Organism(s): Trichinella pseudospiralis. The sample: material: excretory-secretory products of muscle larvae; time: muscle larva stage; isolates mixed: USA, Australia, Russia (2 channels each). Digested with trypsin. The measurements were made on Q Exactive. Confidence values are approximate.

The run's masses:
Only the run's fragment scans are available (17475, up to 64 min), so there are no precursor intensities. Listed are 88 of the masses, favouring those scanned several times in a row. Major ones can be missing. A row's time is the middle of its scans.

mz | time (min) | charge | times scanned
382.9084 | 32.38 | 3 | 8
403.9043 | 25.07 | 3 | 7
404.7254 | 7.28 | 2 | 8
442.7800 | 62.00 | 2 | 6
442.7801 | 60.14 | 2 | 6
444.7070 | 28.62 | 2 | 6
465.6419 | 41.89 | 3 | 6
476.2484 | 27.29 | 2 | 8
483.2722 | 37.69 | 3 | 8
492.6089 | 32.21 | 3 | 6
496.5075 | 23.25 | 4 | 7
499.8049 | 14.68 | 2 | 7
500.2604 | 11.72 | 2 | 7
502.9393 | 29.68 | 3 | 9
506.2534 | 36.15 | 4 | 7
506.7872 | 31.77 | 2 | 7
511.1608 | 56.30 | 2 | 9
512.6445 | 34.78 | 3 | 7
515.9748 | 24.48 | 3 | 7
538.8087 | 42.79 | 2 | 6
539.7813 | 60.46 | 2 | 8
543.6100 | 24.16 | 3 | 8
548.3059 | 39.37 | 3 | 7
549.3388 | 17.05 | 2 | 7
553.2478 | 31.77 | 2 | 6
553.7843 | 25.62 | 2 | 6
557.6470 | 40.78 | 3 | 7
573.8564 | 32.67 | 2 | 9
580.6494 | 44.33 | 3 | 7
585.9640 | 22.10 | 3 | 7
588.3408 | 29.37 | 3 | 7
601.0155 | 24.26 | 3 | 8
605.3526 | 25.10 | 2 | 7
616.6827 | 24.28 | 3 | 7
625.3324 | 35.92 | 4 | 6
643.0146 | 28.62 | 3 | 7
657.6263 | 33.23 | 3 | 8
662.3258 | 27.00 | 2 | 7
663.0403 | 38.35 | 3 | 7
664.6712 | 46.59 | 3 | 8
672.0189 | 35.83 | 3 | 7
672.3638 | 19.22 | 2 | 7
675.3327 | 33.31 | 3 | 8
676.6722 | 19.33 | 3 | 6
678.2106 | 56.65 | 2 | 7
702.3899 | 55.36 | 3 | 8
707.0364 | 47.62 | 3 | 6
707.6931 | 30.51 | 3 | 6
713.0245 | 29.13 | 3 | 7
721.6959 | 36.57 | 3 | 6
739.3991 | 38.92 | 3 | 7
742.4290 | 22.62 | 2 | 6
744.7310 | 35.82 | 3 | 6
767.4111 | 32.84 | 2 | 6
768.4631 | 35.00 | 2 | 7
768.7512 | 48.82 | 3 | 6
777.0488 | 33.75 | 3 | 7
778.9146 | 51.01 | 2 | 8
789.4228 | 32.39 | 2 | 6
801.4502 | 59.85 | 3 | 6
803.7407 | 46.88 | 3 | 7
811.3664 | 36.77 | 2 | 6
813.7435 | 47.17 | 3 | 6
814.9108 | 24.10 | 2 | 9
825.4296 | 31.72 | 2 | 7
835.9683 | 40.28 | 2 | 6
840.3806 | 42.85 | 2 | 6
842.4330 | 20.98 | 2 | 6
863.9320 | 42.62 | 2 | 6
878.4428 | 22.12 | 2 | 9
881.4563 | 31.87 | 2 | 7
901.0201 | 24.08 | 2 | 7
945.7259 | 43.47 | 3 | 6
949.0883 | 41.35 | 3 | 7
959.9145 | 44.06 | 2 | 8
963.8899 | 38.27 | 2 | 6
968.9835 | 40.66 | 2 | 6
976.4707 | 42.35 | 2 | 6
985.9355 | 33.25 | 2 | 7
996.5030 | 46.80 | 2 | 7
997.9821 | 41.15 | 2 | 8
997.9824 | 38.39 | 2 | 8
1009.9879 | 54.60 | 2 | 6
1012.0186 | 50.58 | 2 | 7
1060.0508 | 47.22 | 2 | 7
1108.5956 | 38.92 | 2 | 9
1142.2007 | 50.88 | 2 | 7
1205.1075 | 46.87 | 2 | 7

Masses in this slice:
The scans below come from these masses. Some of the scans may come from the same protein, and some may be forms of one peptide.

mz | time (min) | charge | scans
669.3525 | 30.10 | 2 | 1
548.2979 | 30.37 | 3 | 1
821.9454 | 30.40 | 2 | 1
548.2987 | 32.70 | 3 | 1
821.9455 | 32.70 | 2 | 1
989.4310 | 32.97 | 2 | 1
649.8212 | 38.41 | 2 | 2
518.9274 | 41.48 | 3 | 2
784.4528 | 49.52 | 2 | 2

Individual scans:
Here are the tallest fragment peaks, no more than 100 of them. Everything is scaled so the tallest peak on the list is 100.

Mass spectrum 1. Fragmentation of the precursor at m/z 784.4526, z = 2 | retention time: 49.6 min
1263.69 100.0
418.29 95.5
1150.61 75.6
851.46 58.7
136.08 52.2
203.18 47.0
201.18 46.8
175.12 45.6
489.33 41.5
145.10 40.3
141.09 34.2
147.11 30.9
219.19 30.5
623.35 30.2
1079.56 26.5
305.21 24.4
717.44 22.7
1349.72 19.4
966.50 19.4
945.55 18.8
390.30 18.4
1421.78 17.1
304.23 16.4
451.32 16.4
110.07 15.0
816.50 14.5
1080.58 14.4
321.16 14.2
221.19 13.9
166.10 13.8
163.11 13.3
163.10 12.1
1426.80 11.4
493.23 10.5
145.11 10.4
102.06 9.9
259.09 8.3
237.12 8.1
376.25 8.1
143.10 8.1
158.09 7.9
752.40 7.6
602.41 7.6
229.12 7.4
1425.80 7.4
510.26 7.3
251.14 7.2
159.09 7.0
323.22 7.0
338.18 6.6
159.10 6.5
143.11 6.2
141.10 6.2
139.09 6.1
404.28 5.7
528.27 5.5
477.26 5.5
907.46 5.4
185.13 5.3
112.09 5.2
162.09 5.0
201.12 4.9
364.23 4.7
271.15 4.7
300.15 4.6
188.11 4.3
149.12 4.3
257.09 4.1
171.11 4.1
Peaks accounted for:
- 102.06: Imm-E
- 112.09: Imm-R-NH3
- 136.08: Imm-Y
- 158.09: y1-NH3
- 175.12: y1
- 185.13: AL internal
- 201.12: LD-CO internal
- 229.12: LD internal
- 300.15: ALD internal
- 321.16: y2-NH3
- 338.18: y2
- 390.30: a1
- 418.29: b1
- 489.33: b2
- 493.23: y4-NH3
- 510.26: y4
- 602.41: b3
- 623.35: y5
- 717.44: b4
- 752.40: y6
- 816.50: b5
- 851.46: y7
- 945.55: b6
- 966.50: y8
- 1079.56: y9
- 1150.61: y10
Sequence: [iTRAQ8plex]-LALDVEIATYR (confidence 99%)
Source protein: Keratin, type II cytoskeletal 6B (KRT6B, P04259, Homo sapiens) (or a close relative), a common contaminant

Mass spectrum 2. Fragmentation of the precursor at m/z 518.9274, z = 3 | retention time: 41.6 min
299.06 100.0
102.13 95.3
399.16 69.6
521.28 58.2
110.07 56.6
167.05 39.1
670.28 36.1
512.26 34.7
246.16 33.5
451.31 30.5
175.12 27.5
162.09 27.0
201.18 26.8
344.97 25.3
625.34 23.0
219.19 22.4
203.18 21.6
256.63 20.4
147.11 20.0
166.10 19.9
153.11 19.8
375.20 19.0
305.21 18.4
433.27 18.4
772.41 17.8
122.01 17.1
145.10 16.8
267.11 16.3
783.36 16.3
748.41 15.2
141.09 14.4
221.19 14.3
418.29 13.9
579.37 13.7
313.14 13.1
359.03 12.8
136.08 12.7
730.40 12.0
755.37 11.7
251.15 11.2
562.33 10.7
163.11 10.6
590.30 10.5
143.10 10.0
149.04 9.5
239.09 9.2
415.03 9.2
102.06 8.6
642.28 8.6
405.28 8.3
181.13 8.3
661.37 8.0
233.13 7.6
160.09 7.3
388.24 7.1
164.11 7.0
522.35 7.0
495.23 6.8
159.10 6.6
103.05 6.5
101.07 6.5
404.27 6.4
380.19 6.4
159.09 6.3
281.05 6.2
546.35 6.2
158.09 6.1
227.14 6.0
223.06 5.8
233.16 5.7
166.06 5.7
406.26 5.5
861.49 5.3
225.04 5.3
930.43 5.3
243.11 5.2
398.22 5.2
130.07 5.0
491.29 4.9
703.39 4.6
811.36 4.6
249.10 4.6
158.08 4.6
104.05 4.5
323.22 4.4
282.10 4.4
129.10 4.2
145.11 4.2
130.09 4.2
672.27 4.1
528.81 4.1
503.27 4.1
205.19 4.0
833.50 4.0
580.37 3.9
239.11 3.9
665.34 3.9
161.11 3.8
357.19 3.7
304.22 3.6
Peaks accounted for:
- 102.06: Imm-E
- 110.07: Imm-H
- 158.09: y1-NH3
- 175.12: y1
- 246.16: y2
- 256.63: y4++
- 357.19: y3-H2O
- 375.20: y3
- 380.19: IHE internal
- 398.22: FIH internal
- 406.26: b1
- 495.23: y4-NH3
- 503.27: b2-H2O
- 512.26: y4
- 521.28: b2
- 625.34: y5
- 642.28: a3
- 670.28: b3
- 755.37: a4
- 772.41: y6
- 783.36: b4
- 930.43: b5
Sequence: [iTRAQ8plex]-TDC[Methylthio]LFIHEAR (confidence 99%)
Source protein: Warthog protein 1 (wrt-1, A0A0V1G265)

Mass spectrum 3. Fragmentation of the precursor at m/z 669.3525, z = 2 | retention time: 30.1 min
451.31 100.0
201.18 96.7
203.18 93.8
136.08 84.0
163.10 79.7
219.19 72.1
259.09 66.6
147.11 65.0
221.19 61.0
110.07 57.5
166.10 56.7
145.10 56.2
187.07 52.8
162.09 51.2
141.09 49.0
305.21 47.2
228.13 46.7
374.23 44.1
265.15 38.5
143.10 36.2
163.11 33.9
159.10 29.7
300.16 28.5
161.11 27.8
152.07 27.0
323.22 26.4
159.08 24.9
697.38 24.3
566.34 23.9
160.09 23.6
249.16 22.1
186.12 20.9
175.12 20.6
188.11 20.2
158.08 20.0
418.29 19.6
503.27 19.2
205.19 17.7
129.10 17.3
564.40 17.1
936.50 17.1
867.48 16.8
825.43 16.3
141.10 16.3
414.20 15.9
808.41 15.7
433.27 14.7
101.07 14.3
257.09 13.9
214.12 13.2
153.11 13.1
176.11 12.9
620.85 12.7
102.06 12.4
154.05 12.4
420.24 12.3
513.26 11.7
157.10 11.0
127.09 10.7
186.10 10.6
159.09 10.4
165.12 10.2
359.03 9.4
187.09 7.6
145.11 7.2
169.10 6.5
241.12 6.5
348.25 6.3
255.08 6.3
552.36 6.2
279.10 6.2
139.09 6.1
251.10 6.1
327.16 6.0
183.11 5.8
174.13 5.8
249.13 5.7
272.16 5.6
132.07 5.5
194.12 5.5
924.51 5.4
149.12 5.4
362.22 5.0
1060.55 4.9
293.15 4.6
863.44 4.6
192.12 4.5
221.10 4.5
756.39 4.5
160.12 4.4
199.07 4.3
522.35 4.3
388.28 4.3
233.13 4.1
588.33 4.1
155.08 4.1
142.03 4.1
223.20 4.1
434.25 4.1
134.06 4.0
Peaks accounted for:
- 101.07: Imm-Q
- 159.08: a2
- 187.07: b2
- 272.16: a3
- 300.16: b3
- 414.20: b4
- 451.31: y1
- 513.26: b5
- 566.34: y2
- 697.38: y3
- 808.41: y4-NH3
- 825.43: y4
- 924.51: y5
Sequence: DALNVQMDK[iTRAQ8plex] (confidence 90%)
Source protein: Uncharacterized protein (T4A_12700, A0A0V1EDJ0)

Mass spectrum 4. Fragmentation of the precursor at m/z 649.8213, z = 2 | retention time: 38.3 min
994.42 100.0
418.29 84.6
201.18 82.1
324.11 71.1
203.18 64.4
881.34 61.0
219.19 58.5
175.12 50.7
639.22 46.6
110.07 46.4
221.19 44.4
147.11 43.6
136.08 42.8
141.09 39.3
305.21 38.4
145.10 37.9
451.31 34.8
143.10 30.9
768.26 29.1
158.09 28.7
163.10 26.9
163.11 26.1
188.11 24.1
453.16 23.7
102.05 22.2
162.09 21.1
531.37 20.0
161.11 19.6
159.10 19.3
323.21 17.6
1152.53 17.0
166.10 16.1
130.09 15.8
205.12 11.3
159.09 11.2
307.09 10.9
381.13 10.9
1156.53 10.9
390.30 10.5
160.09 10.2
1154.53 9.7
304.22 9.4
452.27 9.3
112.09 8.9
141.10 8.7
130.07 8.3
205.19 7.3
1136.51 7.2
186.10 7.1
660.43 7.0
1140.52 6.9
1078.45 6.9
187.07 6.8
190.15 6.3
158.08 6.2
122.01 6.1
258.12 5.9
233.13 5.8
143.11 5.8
Peaks accounted for:
- 102.05: Imm-E
- 112.09: Imm-R-NH3
- 158.09: y1-NH3
- 175.12: y1
- 307.09: y2-NH3
- 324.11: y2
- 390.30: a1
- 418.29: b1
- 453.16: y3
- 531.37: b2
- 639.22: y5
- 660.43: b3
- 768.26: y6
- 881.34: y7
Sequence: [iTRAQ8plex]-LLEGEEC[Methylthio]R (confidence 98%)
Source protein: Keratin, type II cytoskeletal 6B (KRT6B, P04259, Homo sapiens) (or a close relative), a common contaminant

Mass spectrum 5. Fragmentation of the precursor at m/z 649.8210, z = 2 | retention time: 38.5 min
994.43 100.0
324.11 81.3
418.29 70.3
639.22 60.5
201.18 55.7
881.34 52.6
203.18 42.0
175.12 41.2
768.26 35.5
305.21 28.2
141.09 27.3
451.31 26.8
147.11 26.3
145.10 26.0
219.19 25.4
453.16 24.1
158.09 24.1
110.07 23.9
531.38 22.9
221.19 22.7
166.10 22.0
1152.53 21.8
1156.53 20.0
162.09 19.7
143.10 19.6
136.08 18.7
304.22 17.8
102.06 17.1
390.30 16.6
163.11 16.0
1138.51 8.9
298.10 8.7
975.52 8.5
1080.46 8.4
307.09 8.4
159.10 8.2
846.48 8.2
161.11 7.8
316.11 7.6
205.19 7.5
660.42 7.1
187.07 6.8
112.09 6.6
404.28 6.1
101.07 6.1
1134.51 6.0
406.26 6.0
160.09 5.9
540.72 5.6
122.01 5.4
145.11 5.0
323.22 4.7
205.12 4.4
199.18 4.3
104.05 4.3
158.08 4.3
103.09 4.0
The same precursor as scan 4 and at about the same time. The peaks in common include that scan's b2, b3, y1, y2, y3, y5, y6 and y7.
Peaks accounted for:
- 102.06: Imm-E
- 112.09: Imm-R-NH3
- 158.09: y1-NH3
- 175.12: y1
- 298.10: EGE-H2O internal
- 307.09: y2-NH3
- 316.11: EGE internal
- 324.11: y2
- 390.30: a1
- 418.29: b1
- 453.16: y3
- 531.38: b2
- 639.22: y5
- 660.42: b3
- 768.26: y6
- 846.48: b5
- 881.34: y7
- 975.52: b6
Sequence: [iTRAQ8plex]-LLEGEEC[Methylthio]R (confidence 99%)
Source protein: Keratin, type II cytoskeletal 6B (KRT6B, P04259, Homo sapiens) (or a close relative), a common contaminant

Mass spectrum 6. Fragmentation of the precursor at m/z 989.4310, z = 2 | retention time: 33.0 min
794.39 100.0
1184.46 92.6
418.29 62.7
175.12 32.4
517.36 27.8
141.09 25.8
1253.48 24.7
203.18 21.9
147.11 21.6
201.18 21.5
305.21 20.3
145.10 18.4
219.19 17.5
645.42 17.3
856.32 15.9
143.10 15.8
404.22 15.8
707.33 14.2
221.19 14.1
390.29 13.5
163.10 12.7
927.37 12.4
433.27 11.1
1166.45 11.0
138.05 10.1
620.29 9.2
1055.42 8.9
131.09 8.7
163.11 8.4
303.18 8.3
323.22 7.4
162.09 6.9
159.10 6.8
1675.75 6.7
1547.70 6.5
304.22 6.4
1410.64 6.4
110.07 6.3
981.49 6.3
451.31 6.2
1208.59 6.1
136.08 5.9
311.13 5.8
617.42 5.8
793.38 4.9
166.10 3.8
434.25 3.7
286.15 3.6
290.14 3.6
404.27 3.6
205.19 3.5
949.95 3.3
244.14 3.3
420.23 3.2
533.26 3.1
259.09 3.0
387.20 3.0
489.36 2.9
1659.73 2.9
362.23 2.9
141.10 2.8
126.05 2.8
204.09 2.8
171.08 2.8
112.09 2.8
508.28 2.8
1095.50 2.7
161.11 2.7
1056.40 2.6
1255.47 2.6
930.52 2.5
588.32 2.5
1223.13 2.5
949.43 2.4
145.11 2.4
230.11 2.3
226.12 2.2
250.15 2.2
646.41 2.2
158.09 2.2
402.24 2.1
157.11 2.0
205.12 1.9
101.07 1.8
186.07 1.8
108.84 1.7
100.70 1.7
Peaks accounted for:
- 101.07: Imm-Q
- 112.09: Imm-R-NH3
- 158.09: y1-NH3
- 175.12: y1
- 230.11: TQ internal
- 286.15: y2-NH3
- 303.18: y2
- 387.20: y3-NH3
- 390.29: a1
- 404.22: y3
- 418.29: b1
- 489.36: a2
- 517.36: b2
- 533.26: y4
- 617.42: a3
- 620.29: y5
- 645.42: b3
- 707.33: y6
- 856.32: y7
- 927.37: y8
- 1055.42: y9
- 1166.45: y10-H2O
- 1184.46: y10
Sequence: [iTRAQ8plex]-LVQC[Methylthio]EQAC[Methylthio]SSETQR (confidence 90%)
Source protein: Uncharacterized protein (T4A_12700, A0A0V1EDJ0)

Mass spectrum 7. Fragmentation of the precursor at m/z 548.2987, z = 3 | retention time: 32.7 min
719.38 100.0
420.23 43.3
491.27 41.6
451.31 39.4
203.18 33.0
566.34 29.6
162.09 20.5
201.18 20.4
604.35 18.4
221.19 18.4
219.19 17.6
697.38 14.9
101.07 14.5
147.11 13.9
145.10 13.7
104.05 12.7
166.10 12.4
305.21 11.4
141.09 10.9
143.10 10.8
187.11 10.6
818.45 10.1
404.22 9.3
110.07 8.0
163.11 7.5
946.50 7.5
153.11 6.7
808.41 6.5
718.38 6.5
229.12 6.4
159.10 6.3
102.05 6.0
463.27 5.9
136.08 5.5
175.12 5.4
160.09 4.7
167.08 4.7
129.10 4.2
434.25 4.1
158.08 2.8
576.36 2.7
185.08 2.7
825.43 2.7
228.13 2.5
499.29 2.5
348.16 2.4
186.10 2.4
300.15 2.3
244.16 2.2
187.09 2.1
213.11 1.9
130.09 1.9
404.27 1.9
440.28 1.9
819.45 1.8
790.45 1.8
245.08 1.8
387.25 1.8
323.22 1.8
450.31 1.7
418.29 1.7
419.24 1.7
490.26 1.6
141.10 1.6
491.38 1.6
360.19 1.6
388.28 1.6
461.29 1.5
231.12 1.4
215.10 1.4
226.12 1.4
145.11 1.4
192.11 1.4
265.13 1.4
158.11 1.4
Against scan 3, this peptide measures about 305.18 Da heavier. Recurring here: that scan's y1, y2, y3 and y4. Shifted by that mass: that scan's b4 to 719.38, b5 to 818.45.
Peaks accounted for:
- 101.07: Imm-Q
- 104.05: Imm-M
- 300.15: ALN[Deamidated] internal
- 305.21: whole tag
- 404.22: y4-H2O++
- 420.23: b1
- 451.31: y1
- 463.27: a2
- 491.27: b2
- 566.34: y2
- 576.36: a3
- 604.35: b3
- 697.38: y3
- 719.38: b4
- 790.45: a5
- 808.41: y4-NH3
- 818.45: b5
- 825.43: y4
- 946.50: b6
Sequence: [iTRAQ8plex]-DALN[Deamidated]VQMDK[iTRAQ8plex] (confidence 99%)
Source protein: Uncharacterized protein (T4A_12700, A0A0V1EDJ0)

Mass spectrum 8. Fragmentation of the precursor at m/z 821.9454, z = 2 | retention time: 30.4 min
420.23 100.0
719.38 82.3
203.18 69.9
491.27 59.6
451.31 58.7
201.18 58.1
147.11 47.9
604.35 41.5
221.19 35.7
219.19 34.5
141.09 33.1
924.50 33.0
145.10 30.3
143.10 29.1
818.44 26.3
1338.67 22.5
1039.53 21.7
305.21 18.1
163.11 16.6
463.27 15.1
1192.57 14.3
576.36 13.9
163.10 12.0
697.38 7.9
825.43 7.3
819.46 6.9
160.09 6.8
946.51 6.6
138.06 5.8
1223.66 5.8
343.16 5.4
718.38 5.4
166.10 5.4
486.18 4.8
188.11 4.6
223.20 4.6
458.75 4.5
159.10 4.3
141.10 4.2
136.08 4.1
Same neutral mass as scan 7, at another charge, but 2 min earlier. Recurring here: that scan's b2, b3, b4, b5, b6, y1, y3 and y4.
Peaks accounted for:
- 420.23: b1
- 451.31: y1
- 463.27: a2
- 491.27: b2
- 576.36: a3
- 604.35: b3
- 697.38: y3
- 719.38: b4
- 818.44: b5
- 825.43: y4
- 924.50: y5
- 946.51: b6
- 1039.53: y6
- 1192.57: b8
- 1223.66: y8
Sequence: [iTRAQ8plex]-DALN[Deamidated]VQMDK[iTRAQ8plex] (confidence 99%)
Source protein: Uncharacterized protein (T4A_12700, A0A0V1EDJ0)

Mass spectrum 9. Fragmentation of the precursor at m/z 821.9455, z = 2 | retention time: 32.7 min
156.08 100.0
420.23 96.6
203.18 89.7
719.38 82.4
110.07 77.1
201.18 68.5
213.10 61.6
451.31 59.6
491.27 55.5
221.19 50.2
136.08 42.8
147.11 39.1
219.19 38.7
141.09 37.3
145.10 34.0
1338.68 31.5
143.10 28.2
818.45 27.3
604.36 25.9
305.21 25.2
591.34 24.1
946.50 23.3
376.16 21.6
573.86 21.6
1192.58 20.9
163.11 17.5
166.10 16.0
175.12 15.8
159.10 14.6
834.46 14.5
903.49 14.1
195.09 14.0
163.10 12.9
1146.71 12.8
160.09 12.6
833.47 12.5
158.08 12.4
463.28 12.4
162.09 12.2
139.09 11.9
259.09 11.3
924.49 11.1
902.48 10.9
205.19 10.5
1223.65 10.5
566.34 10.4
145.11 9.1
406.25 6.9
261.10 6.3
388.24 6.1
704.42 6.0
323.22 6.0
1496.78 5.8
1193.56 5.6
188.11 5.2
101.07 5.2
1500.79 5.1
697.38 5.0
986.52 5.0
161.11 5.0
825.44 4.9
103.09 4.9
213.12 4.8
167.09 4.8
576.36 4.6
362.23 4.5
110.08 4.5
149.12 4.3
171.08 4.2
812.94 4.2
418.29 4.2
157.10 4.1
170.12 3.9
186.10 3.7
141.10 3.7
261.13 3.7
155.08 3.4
Same precursor as scan 8, but 2 min later. The peaks in common include scan 8's b5, b6, b8, y1, y3, y4, y5 and y8.
Peaks accounted for:
- 305.21: whole tag
- 420.23: b1
- 451.31: y1
- 463.28: a2
- 491.27: b2
- 566.34: y2
- 576.36: a3
- 604.36: b3
- 697.38: y3
- 719.38: b4
- 812.94: p-H2O++
- 818.45: b5
- 825.44: y4
- 924.49: y5
- 946.50: b6
- 1192.58: b8
- 1223.65: y8
Sequence: [iTRAQ8plex]-DALN[Deamidated]VQMDK[iTRAQ8plex] (confidence 99%)
Source protein: Uncharacterized protein (T4A_12700, A0A0V1EDJ0)

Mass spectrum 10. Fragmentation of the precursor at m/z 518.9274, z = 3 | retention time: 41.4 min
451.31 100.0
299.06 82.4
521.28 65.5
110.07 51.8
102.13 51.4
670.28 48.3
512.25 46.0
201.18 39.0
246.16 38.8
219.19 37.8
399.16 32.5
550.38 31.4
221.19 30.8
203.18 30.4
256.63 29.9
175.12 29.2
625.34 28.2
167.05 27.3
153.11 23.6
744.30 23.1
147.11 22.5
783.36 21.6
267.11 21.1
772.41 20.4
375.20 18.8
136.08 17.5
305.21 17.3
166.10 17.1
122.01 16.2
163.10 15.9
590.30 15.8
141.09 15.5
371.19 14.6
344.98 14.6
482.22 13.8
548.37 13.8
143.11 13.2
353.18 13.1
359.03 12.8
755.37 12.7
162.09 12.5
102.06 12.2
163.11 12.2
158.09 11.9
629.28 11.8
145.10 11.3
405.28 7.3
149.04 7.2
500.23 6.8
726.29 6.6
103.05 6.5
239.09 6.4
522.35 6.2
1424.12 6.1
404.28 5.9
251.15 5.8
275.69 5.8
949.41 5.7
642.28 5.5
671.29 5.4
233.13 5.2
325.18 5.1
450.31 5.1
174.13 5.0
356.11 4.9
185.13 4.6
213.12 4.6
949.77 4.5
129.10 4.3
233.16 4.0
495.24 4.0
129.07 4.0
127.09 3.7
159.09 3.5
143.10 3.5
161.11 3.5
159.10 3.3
Same precursor as scan 2 and at about the same time. Shared peaks include scan 2's b4, y1, y2, y3, y4, y4++, y5 and y6.
Peaks accounted for:
- 102.06: Imm-E
- 110.07: Imm-H
- 158.09: y1-NH3
- 175.12: y1
- 246.16: y2
- 256.63: y4++
- 375.20: y3
- 495.24: y4-NH3
- 512.25: y4
- 521.28: b2
- 625.34: y5
- 642.28: a3
- 670.28: b3
- 755.37: y6-NH3
- 772.41: y6
- 783.36: b4
Sequence: [iTRAQ8plex]-TDC[Methylthio]LFIHEAR (confidence 99%)
Source protein: Warthog protein 1 (wrt-1, A0A0V1G265)

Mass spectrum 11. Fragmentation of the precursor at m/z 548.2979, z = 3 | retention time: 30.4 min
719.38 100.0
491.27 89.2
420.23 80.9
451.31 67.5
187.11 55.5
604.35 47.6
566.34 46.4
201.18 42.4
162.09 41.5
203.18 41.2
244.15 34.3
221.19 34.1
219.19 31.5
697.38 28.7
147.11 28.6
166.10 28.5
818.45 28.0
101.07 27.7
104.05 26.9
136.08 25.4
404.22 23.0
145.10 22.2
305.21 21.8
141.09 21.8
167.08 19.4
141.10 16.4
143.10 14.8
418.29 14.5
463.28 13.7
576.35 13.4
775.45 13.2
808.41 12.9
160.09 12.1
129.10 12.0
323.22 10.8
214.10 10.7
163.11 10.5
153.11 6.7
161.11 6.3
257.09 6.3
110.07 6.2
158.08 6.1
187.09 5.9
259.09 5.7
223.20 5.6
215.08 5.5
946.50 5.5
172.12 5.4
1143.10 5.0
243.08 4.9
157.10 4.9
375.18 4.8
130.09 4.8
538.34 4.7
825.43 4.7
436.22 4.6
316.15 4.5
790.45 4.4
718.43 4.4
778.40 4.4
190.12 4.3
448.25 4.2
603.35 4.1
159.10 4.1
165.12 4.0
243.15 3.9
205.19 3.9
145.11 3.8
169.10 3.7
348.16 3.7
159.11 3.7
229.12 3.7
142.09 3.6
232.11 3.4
Same precursor as scan 7, but 2 min earlier. Recurring here: scan 7's b3, b4, b5, b6, y1, y2, y3 and y4.
Peaks accounted for:
- 101.07: Imm-Q
- 104.05: Imm-M
- 229.12: LN[Deamidated] internal
- 305.21: whole tag
- 404.22: y4-H2O++
- 420.23: b1
- 451.31: y1
- 463.28: a2
- 491.27: b2
- 566.34: y2
- 576.35: a3
- 604.35: b3
- 697.38: y3
- 719.38: b4
- 790.45: a5
- 808.41: y4-NH3
- 818.45: b5
- 825.43: y4
- 946.50: b6
Sequence: [iTRAQ8plex]-DALN[Deamidated]VQMDK[iTRAQ8plex] (confidence 99%)
Source protein: Uncharacterized protein (T4A_12700, A0A0V1EDJ0)

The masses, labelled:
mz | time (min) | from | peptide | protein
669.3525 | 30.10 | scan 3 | DALNVQMDK[iTRAQ8plex] | Uncharacterized protein (A0A0V1EDJ0)
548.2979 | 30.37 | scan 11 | [iTRAQ8plex]-DALN[Deamidated]VQMDK[iTRAQ8plex] | Uncharacterized protein (A0A0V1EDJ0)
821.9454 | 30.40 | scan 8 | [iTRAQ8plex]-DALN[Deamidated]VQMDK[iTRAQ8plex] | Uncharacterized protein (A0A0V1EDJ0)
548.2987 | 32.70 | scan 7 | [iTRAQ8plex]-DALN[Deamidated]VQMDK[iTRAQ8plex] | Uncharacterized protein (A0A0V1EDJ0)
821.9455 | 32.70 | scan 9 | [iTRAQ8plex]-DALN[Deamidated]VQMDK[iTRAQ8plex] | Uncharacterized protein (A0A0V1EDJ0)
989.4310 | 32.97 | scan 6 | [iTRAQ8plex]-LVQC[Methylthio]EQAC[Methylthio]SSETQR | Uncharacterized protein (A0A0V1EDJ0)
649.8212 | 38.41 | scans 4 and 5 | [iTRAQ8plex]-LLEGEEC[Methylthio]R | KRT6B of Homo sapiens (or a close relative), a contaminant
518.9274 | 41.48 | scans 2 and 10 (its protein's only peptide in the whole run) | [iTRAQ8plex]-TDC[Methylthio]LFIHEAR | wrt-1 (rests on one peptide)
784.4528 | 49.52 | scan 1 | [iTRAQ8plex]-LALDVEIATYR | KRT6B of Homo sapiens (or a close relative), a contaminant

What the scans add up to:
- Scans 1, 4 and 5: 2 peptides of Keratin, type II cytoskeletal 6B (KRT6B, P04259, Homo sapiens), a common contaminant. These scans cover residues 456-466 and 468-475 of its 564 residues.
- Scans 3, 6, 7, 8, 9 and 11: 2 peptides of Uncharacterized protein (T4A_12700, A0A0V1EDJ0). These scans cover residues 82-104 of its 145 residues.